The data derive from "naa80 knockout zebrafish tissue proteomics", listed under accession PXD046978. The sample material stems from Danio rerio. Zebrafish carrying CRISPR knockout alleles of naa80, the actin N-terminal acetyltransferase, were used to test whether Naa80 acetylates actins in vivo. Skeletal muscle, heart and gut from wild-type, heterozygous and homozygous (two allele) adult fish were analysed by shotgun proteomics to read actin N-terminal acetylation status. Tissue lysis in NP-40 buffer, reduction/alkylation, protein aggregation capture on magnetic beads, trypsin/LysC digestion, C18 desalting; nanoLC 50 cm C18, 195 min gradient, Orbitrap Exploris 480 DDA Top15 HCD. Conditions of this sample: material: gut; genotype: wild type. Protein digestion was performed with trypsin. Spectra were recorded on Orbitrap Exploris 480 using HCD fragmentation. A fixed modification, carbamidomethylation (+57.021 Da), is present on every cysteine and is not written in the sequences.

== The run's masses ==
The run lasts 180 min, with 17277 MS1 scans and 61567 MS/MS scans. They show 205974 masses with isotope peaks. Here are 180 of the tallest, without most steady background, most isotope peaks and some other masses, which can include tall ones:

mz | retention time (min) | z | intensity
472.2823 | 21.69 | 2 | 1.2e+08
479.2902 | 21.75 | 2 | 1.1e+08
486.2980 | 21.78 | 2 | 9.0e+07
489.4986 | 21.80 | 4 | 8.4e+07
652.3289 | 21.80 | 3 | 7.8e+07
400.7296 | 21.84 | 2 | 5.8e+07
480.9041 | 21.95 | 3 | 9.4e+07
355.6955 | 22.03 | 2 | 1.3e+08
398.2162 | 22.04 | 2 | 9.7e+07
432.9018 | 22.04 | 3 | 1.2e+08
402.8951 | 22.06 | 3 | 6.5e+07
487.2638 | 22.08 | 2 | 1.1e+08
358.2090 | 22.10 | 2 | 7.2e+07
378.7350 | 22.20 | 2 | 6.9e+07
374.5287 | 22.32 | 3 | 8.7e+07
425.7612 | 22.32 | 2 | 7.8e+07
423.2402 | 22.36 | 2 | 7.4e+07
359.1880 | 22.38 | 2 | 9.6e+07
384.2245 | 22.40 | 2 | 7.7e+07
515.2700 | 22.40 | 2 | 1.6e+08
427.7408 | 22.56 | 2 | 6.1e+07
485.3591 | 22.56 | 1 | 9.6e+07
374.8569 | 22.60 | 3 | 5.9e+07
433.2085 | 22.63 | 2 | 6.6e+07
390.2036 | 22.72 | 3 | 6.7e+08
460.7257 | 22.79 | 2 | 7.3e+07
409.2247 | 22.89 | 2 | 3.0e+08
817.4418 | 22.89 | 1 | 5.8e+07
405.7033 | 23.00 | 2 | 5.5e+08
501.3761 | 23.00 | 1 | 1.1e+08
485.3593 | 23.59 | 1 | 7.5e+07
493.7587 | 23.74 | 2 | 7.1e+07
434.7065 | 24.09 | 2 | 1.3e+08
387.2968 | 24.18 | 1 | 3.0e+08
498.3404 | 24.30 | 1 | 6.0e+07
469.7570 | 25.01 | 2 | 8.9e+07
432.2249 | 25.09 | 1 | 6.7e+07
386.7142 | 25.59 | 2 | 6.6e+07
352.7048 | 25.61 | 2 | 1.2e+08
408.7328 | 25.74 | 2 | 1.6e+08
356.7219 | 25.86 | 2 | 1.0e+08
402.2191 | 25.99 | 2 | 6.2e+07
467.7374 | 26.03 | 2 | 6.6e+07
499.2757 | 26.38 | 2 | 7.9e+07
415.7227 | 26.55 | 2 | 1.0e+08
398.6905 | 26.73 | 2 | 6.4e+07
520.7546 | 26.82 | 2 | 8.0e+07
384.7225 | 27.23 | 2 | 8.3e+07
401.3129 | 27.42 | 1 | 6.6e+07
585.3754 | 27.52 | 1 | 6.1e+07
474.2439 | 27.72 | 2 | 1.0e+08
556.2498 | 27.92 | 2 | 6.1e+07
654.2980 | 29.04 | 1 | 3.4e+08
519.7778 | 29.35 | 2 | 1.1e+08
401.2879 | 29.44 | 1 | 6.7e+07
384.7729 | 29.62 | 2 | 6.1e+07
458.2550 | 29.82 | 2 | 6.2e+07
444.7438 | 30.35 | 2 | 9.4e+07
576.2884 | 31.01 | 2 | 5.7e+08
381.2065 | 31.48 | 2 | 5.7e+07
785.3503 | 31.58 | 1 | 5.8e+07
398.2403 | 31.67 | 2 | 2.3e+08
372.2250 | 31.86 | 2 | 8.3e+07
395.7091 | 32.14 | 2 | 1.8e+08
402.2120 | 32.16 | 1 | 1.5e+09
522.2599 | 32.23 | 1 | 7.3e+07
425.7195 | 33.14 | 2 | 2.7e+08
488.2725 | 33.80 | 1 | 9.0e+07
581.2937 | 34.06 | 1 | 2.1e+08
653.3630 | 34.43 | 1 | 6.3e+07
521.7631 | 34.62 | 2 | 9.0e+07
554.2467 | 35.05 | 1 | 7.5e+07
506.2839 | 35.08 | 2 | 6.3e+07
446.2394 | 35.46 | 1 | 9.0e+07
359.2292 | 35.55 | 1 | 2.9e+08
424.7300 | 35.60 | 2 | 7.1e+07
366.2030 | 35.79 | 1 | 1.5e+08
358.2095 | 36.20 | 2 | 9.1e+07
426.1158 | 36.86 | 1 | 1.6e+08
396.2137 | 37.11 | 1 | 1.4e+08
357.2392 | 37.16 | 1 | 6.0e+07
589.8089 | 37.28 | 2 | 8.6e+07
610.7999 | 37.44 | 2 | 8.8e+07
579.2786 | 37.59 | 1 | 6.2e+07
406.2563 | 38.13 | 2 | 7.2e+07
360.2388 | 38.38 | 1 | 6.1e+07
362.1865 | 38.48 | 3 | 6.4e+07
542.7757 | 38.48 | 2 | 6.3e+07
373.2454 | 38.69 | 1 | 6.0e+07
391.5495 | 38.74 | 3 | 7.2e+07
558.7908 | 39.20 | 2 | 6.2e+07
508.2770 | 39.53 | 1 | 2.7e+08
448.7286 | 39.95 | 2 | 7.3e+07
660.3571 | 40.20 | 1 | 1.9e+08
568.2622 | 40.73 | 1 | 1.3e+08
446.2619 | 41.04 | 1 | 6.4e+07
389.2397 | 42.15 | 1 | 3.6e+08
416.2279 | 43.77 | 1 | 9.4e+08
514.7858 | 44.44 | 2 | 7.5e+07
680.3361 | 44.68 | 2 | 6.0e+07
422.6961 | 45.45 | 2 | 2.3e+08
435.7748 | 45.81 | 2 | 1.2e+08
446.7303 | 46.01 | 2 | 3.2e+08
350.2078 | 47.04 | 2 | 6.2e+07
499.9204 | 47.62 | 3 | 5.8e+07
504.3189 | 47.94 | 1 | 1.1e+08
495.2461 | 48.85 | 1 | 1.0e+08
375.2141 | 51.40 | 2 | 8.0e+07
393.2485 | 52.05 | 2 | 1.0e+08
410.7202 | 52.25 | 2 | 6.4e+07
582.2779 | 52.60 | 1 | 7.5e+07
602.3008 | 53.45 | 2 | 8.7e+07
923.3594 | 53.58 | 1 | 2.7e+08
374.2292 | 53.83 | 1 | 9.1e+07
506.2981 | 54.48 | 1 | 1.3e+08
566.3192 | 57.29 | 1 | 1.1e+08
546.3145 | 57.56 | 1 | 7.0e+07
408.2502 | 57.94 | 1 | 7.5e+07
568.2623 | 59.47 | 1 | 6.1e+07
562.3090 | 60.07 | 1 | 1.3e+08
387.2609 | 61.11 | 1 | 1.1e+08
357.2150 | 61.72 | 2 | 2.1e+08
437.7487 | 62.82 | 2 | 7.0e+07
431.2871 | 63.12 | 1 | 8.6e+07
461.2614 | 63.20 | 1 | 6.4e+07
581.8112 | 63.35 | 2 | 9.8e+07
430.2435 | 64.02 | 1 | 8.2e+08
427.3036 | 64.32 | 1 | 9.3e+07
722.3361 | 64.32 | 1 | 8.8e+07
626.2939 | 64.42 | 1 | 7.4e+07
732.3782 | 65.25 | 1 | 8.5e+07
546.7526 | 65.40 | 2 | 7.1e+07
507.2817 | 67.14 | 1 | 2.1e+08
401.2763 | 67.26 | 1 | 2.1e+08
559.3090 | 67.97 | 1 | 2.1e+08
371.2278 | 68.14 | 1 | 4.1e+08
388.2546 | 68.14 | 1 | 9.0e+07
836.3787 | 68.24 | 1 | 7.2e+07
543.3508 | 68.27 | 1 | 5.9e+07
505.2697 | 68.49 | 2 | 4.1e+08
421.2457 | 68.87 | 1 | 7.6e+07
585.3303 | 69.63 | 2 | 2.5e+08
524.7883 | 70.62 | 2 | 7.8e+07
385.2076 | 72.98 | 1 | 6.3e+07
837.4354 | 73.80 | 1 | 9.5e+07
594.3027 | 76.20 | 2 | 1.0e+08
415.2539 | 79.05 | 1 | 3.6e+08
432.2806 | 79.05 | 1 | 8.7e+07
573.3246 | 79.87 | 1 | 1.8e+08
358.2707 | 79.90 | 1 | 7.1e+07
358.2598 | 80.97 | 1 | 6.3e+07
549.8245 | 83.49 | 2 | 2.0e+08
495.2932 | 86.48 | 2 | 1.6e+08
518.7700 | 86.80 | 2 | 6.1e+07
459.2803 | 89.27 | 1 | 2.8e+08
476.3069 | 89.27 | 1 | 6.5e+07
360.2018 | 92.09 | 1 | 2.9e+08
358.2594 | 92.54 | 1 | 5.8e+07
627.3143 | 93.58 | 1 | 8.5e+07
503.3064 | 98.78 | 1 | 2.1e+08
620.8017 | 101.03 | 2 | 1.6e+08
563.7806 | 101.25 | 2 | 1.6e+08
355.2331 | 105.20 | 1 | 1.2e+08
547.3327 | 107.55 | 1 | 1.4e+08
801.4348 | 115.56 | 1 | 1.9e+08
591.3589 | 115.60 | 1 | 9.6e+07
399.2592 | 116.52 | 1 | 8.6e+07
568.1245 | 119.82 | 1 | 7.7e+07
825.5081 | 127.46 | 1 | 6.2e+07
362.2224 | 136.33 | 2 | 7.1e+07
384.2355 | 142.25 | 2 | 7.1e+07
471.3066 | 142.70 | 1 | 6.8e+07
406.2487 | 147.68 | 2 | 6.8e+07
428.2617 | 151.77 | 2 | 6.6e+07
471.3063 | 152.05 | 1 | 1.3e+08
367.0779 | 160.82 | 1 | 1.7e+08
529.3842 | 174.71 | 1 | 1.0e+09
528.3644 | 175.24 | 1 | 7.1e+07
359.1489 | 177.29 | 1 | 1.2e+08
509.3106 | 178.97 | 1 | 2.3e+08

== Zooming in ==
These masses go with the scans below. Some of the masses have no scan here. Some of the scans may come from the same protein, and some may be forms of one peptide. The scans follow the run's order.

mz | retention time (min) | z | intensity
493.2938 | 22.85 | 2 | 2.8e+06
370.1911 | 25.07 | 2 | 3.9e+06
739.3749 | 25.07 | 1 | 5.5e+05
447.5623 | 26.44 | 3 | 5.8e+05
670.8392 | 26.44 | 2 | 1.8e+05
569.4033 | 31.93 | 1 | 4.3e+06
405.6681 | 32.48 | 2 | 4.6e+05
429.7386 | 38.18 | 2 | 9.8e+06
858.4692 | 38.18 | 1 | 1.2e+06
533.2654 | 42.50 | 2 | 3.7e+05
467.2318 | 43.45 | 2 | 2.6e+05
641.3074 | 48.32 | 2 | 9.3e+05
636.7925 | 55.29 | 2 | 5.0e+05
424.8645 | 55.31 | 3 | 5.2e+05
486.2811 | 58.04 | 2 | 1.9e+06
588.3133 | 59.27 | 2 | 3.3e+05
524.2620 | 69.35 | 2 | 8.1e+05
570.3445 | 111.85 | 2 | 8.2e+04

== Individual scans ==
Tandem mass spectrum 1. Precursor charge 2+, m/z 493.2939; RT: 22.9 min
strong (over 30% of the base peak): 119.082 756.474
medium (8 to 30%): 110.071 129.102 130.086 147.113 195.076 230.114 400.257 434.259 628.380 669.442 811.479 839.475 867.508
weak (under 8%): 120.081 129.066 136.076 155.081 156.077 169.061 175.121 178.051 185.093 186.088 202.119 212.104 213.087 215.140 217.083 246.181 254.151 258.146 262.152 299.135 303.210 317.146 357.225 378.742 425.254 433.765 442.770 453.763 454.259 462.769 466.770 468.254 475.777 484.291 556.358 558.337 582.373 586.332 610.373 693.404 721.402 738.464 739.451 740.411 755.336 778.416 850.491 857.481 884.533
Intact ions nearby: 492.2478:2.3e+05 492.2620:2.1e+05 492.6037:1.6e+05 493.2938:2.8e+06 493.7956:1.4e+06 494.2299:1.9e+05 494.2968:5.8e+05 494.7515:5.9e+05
Peptide matches:
* TQSLRPGVK | confident, 99%
Protein: Non-selective voltage-gated ion channel VDAC3 (vdac3, B0R197)
Identified fragments: 147.113 y1, 246.181 y2, 400.257 y4, 556.358 y5, 669.442 y6, 756.474 y7, 378.742 y7++, 884.533 y8, 442.770 y8++, 230.114 b2, 317.146 b3, 586.332 b5, 740.411 b7, 839.475 b8, 129.102 y1-H2O, 130.086 y1-NH3, 738.464 y7-H2O, 739.451 y7-NH3, 867.508 y8-NH3, 433.765 y8-H2O++, 434.259 y8-NH3++, 212.104 b2-H2O, 213.087 b2-NH3, 299.135 b3-H2O, 202.119 a2, 558.337 a5, 811.479 a8, 484.291 p-H2O++, 155.081 int. PG, 254.151 int. PGV, 357.225 int. SLR

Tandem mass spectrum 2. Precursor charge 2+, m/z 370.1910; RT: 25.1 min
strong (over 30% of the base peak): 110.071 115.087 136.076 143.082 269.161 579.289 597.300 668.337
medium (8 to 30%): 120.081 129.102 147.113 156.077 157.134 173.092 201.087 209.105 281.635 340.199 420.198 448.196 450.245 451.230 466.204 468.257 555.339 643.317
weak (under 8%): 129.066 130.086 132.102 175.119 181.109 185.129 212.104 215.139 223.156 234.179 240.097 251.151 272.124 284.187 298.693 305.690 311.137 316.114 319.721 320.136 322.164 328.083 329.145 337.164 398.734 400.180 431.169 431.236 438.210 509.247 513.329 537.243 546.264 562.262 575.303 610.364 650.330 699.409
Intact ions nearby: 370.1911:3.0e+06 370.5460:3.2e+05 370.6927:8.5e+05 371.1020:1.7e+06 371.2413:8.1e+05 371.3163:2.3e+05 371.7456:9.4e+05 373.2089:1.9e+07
Peptide matches:
* AAEQAHL | confident, 99%
Protein: Clathrin heavy chain (cltca, A0A286YAZ4)
Identified fragments: 132.102 y1, 269.161 y2, 340.199 y3, 468.257 y4, 597.300 y5, 668.337 y6, 143.082 b2, 272.124 b3, 400.180 b4, 251.151 y2-H2O, 450.245 y4-H2O, 451.230 y4-NH3, 579.289 y5-H2O, 650.330 y6-H2O, 115.087 a2, 173.092 int. AE-CO, 181.109 int. AH-CO, 201.087 int. AE, 209.105 int. AH, 311.137 int. AEQ-H2O, 329.145 int. AEQ, 337.164 int. QAH, 466.204 int. EQAH, 110.071 imm H

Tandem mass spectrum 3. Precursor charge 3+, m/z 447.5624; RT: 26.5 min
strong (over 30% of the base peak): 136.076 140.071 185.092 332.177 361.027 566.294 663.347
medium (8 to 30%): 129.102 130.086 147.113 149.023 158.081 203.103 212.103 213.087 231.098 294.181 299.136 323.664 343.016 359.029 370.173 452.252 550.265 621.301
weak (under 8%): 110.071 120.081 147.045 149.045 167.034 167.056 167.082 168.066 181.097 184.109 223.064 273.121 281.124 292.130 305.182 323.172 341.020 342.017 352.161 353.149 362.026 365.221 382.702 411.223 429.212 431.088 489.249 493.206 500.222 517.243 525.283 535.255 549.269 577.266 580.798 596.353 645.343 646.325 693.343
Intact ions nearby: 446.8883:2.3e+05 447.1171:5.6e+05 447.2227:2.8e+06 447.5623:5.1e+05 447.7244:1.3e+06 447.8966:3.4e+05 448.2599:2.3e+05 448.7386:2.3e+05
Peptide matches:
* YQLDKDSSVSAK | fairly confident, 90%
Protein: Non-selective voltage-gated ion channel VDAC3 (vdac3, B0R197)
Identified fragments: 147.113 y1, 305.182 y3, 693.343 y7, 411.223 y8++, 525.283 y10++, 292.130 b2, 129.102 y1-H2O, 130.086 y1-NH3, 580.798 y11-NH3++, 136.076 imm Y

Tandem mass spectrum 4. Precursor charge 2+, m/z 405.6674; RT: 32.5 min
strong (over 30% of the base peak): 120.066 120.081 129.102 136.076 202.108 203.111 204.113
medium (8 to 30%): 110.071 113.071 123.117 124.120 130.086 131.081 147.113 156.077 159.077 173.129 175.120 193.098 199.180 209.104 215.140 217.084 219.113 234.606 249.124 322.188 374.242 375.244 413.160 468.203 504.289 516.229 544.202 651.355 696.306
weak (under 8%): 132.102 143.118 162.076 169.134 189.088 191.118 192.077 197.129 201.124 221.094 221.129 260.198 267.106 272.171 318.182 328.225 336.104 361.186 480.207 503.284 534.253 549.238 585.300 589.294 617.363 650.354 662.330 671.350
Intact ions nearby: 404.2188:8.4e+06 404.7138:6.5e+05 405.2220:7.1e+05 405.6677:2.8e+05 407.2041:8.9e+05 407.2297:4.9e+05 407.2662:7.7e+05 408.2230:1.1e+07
Peptide matches:
* AHM(ox)GMFT | tentative, 50%
* AHMGM(ox)FT | doubtful, 10%
The peaks do not settle the modification site.
Protein: Clathrin heavy chain (cltca, A0A286YAZ4), if the peptide is right
Identified fragments (best match): 120.066 y1, 209.104 b2, 413.160 b4, 544.202 b5, 249.124 y2-H2O, 336.104 int. M(ox)GM, 110.071 imm H, 120.081 imm F

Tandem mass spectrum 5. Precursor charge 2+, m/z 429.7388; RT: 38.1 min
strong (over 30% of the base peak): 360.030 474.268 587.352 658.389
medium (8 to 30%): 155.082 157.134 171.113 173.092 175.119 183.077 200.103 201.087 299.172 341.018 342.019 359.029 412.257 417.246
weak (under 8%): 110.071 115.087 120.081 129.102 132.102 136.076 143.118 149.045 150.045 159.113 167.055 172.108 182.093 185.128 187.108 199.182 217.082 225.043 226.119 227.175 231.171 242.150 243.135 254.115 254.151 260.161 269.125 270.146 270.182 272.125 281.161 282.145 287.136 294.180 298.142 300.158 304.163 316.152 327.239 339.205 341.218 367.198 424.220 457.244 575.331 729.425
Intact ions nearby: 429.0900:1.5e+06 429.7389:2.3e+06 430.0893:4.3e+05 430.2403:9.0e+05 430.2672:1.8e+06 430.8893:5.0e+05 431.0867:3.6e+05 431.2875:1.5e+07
Peptide matches:
* EAALGLER | confident, 99%
Protein: Clathrin heavy chain (cltca, A0A286YAZ4)
Identified fragments: 175.119 y1, 304.163 y2, 417.246 y3, 474.268 y4, 587.352 y5, 294.180 y5++, 658.389 y6, 729.425 y7, 201.087 b2, 272.125 b3, 287.136 y2-NH3, 457.244 y4-NH3, 183.077 b2-H2O, 254.115 b3-H2O, 367.198 b4-H2O, 424.220 b5-H2O, 173.092 a2, 143.118 int. LG-CO, 157.134 int. AL-CO, 171.113 int. LG, 185.128 int. AL, 242.150 int. ALG, 243.135 int. LE, 282.145 int. GLE-H2O, 300.158 int. GLE

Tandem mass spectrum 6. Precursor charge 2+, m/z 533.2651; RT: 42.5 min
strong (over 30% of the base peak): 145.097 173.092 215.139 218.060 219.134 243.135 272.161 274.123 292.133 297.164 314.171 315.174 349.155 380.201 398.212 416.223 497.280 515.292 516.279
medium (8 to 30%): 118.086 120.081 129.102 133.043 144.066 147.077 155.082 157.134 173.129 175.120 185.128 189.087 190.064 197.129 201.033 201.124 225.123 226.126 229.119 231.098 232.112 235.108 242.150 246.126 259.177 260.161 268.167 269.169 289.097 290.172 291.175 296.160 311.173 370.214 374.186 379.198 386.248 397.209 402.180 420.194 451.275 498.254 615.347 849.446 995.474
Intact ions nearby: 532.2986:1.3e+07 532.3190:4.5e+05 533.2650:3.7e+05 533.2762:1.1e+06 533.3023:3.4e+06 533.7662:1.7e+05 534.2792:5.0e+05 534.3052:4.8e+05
Peptide matches:
* DTSFVPNTGK | leaning, 70%
Protein: Non-selective voltage-gated ion channel VDAC3 (vdac3, B0R197), if the peptide is right
Identified fragments: 516.279 y5, 615.347 y6, 849.446 y8, 129.102 y1-H2O, 416.223 y8-H2O++, 189.087 a2, 120.081 imm F

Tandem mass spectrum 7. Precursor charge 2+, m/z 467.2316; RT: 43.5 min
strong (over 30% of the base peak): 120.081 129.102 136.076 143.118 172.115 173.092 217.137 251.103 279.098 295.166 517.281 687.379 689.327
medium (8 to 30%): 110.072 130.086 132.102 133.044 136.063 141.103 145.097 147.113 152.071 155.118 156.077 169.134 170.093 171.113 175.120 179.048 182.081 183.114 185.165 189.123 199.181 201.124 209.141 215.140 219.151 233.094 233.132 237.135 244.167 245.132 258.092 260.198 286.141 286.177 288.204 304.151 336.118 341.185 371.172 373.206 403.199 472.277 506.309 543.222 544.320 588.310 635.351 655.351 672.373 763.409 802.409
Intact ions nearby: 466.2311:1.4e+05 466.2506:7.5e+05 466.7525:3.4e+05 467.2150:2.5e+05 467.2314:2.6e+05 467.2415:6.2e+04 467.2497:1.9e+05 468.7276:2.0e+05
Peptide matches:
* MIGDPCLK | confident, 98%
Protein: Bifunctional glutamate/proline--tRNA ligase (eprs1, A0A8M3ARK1)
Identified fragments: 147.113 y1, 260.198 y2, 517.281 y4, 689.327 y6, 802.409 y7, 245.132 b2, 129.102 y1-H2O, 130.086 y1-NH3, 403.199 y3-NH3, 217.137 a2, 286.141 int. IGD, 133.044 imm C(cam)

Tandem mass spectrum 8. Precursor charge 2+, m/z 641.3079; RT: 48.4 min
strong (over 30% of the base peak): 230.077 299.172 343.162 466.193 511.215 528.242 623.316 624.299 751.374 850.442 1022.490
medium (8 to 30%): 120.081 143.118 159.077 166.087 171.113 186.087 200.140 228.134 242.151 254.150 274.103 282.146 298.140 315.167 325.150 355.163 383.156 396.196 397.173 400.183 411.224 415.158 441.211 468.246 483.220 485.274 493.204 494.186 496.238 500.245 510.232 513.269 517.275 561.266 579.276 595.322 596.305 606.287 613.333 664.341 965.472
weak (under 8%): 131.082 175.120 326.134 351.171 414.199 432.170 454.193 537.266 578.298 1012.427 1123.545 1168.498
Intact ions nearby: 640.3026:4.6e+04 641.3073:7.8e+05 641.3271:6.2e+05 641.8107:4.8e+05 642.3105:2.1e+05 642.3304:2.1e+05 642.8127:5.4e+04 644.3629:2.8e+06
Peptide matches:
* TGTGDVSFENVR | confident, 99%
Protein: Calcium-binding mitochondrial carrier protein Aralar1 (slc25a12, Q6PFM3)
Identified fragments: 175.120 y1, 517.275 y4, 664.341 y5, 751.374 y6, 850.442 y7, 965.472 y8, 1022.490 y9, 1123.545 y10, 159.077 b2, 432.170 b5, 500.245 y4-NH3, 131.082 a2, 274.103 int. TGD, 325.150 int. ENV-H2O, 343.162 int. ENV, 120.081 imm F

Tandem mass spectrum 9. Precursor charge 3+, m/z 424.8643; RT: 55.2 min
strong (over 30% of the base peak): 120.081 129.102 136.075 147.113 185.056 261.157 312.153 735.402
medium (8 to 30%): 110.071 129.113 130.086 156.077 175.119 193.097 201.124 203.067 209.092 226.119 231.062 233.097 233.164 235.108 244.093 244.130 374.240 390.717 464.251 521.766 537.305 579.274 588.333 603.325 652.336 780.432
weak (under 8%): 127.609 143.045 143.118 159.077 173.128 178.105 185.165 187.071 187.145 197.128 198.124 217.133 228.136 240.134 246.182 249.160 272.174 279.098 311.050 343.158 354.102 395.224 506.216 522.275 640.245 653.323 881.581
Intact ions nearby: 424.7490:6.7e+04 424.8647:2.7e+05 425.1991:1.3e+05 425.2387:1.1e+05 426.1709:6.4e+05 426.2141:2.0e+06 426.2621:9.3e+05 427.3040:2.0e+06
Peptide matches:
* DDDFKDYINK | confident, 99%
Protein: Bifunctional glutamate/proline--tRNA ligase (eprs1, A0A8M3ARK1)
Identified fragments: 147.113 y1, 261.157 y2, 374.240 y3, 537.305 y4, 652.336 y5, 780.432 y6, 390.717 y6++, 464.251 y7++, 521.766 y8++, 579.274 y9++, 231.062 b2, 129.102 y1-H2O, 130.086 y1-NH3, 244.130 y2-NH3, 203.067 a2, 228.136 int. IN, 279.098 int. DY, 120.081 imm F, 136.075 imm Y

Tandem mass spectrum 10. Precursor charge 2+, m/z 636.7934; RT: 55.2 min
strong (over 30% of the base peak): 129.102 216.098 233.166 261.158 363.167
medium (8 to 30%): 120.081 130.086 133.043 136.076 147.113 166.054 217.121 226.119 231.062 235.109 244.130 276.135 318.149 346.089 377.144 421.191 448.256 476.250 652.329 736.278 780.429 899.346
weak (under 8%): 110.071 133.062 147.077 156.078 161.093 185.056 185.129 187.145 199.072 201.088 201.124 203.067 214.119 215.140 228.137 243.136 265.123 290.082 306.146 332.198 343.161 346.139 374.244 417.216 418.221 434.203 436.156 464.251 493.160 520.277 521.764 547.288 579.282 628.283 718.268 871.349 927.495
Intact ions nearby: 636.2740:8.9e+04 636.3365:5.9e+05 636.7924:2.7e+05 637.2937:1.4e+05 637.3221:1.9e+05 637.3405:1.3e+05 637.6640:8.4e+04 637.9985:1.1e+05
The same neutral mass as scan 9, in a different charge state and at about the same time. The peaks in common include that scan's y1, y2, y3, y5, y6, y7++, y8++ and y9++.
Peptide matches:
* DDDFKDYINK | confident, 99%
Protein: Bifunctional glutamate/proline--tRNA ligase (eprs1, A0A8M3ARK1)
Identified fragments: 147.113 y1, 261.158 y2, 374.244 y3, 652.329 y5, 780.429 y6, 927.495 y7, 464.251 y7++, 521.764 y8++, 579.282 y9++, 231.062 b2, 346.089 b3, 493.160 b4, 736.278 b6, 899.346 b7, 129.102 y1-H2O, 130.086 y1-NH3, 244.130 y2-NH3, 520.277 y4-NH3, 718.268 b6-H2O, 203.067 a2, 871.349 a7, 628.283 p-NH3++, 120.081 imm F, 136.076 imm Y

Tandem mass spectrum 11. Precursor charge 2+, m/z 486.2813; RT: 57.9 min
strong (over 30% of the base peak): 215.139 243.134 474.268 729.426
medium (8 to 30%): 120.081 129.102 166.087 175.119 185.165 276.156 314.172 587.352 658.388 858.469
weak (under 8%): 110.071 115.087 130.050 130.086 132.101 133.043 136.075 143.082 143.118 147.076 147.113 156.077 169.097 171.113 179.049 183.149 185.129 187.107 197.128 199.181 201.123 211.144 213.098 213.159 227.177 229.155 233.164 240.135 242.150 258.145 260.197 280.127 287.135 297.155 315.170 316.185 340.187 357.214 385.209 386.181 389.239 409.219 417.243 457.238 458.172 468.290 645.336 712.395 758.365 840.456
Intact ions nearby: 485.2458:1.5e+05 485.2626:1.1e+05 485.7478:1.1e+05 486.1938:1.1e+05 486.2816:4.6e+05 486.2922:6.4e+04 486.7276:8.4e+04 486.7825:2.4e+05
Relative to scan 5, this peptide measures about 113.08 Da heavier. The peaks in common include that scan's y1, y3, y4, y5, y6 and y7. Moved by the same mass: scan 5's b2 to 314.172 (b3 here), b3 to 385.209 (b4 here).
Peptide matches:
* LEAALGLER | confident, 99%
Protein: Clathrin heavy chain (cltca, A0A286YAZ4)
Identified fragments: 175.119 y1, 417.243 y3, 474.268 y4, 587.352 y5, 658.388 y6, 729.426 y7, 858.469 y8, 243.134 b2, 314.172 b3, 385.209 b4, 287.135 y2-NH3, 457.238 y4-NH3, 712.395 y7-NH3, 840.456 y8-H2O, 215.139 a2, 357.214 a4, 115.087 int. AA-CO, 143.082 int. AA, 143.118 int. LG-CO, 171.113 int. LG, 185.129 int. AL, 242.150 int. ALG

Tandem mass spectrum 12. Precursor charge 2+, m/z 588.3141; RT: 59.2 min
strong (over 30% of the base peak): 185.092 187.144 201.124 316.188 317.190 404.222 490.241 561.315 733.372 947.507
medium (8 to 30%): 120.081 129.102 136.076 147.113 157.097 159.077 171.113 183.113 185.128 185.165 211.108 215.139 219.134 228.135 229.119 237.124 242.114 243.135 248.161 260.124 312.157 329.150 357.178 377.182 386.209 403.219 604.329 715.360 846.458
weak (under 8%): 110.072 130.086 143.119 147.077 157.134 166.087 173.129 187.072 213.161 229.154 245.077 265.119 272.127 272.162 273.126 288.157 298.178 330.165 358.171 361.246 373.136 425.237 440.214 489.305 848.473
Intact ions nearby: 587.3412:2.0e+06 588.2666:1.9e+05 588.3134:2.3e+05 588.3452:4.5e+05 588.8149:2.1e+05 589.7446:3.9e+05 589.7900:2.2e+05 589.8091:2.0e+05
Peptide matches:
* EVTLEDQLTK | confident, 99%
Protein: Non-selective voltage-gated ion channel VDAC3 (vdac3, B0R197)
Identified fragments: 147.113 y1, 248.161 y2, 361.246 y3, 489.305 y4, 604.329 y5, 733.372 y6, 846.458 y7, 947.507 y8, 229.119 b2, 330.165 b3, 129.102 y1-H2O, 130.086 y1-NH3, 715.360 y6-H2O, 211.108 b2-H2O, 312.157 b3-H2O, 425.237 b4-H2O, 201.124 a2, 357.178 int. DQL, 373.136 int. EDQ

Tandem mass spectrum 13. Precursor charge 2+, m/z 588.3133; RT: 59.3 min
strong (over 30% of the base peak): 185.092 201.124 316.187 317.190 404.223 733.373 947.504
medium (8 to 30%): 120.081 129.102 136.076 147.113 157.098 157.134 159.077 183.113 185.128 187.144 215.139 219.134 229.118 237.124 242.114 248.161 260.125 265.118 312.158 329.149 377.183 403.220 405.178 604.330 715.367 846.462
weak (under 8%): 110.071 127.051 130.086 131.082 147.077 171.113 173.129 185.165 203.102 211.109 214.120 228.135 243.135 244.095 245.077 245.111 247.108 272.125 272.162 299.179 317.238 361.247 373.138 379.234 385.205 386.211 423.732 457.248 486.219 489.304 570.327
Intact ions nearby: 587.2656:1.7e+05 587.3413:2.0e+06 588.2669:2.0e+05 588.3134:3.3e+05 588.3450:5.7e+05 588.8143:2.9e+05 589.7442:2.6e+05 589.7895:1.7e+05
The same precursor as scan 12 and at about the same time. Shared peaks include that scan's y1, y2, y3, y4, y5, y6, y7 and y8.
Peptide matches:
* EVTLEDQLTK | confident, 99%
Protein: Non-selective voltage-gated ion channel VDAC3 (vdac3, B0R197)
Identified fragments: 147.113 y1, 248.161 y2, 361.247 y3, 489.304 y4, 604.330 y5, 733.373 y6, 846.462 y7, 423.732 y7++, 947.504 y8, 229.118 b2, 129.102 y1-H2O, 130.086 y1-NH3, 715.367 y6-H2O, 211.109 b2-H2O, 312.158 b3-H2O, 201.124 a2, 373.138 int. EDQ, 486.219 int. LEDQ

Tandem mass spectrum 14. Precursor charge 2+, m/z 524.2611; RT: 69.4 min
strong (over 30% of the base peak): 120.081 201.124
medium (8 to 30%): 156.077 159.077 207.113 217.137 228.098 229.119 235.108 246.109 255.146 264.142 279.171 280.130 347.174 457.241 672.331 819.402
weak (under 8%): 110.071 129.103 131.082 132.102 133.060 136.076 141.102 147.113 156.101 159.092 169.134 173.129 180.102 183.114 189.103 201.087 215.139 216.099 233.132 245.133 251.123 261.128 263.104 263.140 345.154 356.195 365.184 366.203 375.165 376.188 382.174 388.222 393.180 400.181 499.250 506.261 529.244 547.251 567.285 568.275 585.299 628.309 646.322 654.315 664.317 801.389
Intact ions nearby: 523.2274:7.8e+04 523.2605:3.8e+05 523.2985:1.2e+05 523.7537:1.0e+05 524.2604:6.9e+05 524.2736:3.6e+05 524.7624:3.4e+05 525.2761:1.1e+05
Peptide matches:
* DIFSQTTVH | confident, 99%
Protein: Calcium-binding mitochondrial carrier protein Aralar1 (slc25a12, Q6PFM3)
Identified fragments: 156.077 y1, 255.146 y2, 356.195 y3, 457.241 y4, 585.299 y5, 672.331 y6, 819.402 y7, 229.119 b2, 376.188 b3, 567.285 y5-H2O, 568.275 y5-NH3, 654.315 y6-H2O, 801.389 y7-H2O, 201.124 a2, 207.113 int. FS-CO, 216.099 int. SQ, 235.108 int. FS, 110.071 imm H, 120.081 imm F

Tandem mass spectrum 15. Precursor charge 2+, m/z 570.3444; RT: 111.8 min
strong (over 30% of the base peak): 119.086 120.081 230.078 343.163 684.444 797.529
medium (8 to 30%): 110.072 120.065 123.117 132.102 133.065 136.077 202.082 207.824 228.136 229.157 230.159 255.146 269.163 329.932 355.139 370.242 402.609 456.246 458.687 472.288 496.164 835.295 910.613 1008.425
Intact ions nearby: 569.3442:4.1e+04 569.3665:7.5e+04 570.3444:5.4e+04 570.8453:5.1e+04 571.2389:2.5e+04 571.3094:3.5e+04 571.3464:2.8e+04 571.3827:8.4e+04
Peptide matches:
* NDLLIVLSPR | fairly confident, 85%
Protein: Clathrin heavy chain (cltca, A0A286YAZ4)
Identified fragments: 472.288 y4, 684.444 y6, 797.529 y7, 910.613 y8, 230.078 b2, 343.163 b3, 456.246 b4, 255.146 y2-NH3, 202.082 a2

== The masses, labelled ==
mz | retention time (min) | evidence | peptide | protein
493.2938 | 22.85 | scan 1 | TQSLRPGVK | vdac3
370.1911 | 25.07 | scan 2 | AAEQAHL | cltca
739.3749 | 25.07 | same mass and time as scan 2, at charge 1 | AAEQAHL | cltca
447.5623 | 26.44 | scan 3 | YQLDKDSSVSAK | vdac3
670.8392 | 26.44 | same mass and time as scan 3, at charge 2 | YQLDKDSSVSAK | vdac3
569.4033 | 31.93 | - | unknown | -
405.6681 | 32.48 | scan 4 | AHM(ox)GMFT (only a guess) | cltca, if the peptide is right
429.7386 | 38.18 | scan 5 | EAALGLER | cltca
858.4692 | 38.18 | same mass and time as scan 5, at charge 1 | EAALGLER | cltca
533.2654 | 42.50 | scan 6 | DTSFVPNTGK (uncertain) | vdac3, if the peptide is right
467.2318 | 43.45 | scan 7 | MIGDPCLK | eprs1
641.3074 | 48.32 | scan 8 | TGTGDVSFENVR | slc25a12
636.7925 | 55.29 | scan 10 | DDDFKDYINK | eprs1
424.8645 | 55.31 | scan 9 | DDDFKDYINK | eprs1
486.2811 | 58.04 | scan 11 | LEAALGLER | cltca
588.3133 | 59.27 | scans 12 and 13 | EVTLEDQLTK | vdac3
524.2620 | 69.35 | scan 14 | DIFSQTTVH | slc25a12
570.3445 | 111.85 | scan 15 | NDLLIVLSPR | cltca

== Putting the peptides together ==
- Scans 1, 3, 12 and 13: 3 peptides of Non-selective voltage-gated ion channel VDAC3 (vdac3, B0R197). These scans cover residues 119-128, 260-271 and 283-291 of its 318 residues. Scan 6 may belong here too.
- Scans 2, 5, 11 and 15: 4 peptides of Clathrin heavy chain (cltca, A0A286YAZ4). These scans cover residues 1307-1315, 1355-1361 and 1424-1433 of its 1684 residues. Scan 4 may belong here too.
- Scans 7, 9 and 10: 2 peptides of Bifunctional glutamate/proline--tRNA ligase (eprs1, A0A8M3ARK1). These scans cover residues 644-653 and 661-668 of its 1690 residues.
- Scans 8 and 14: 2 peptides of Calcium-binding mitochondrial carrier protein Aralar1 (slc25a12, Q6PFM3). These scans cover residues 102-122 of its 682 residues.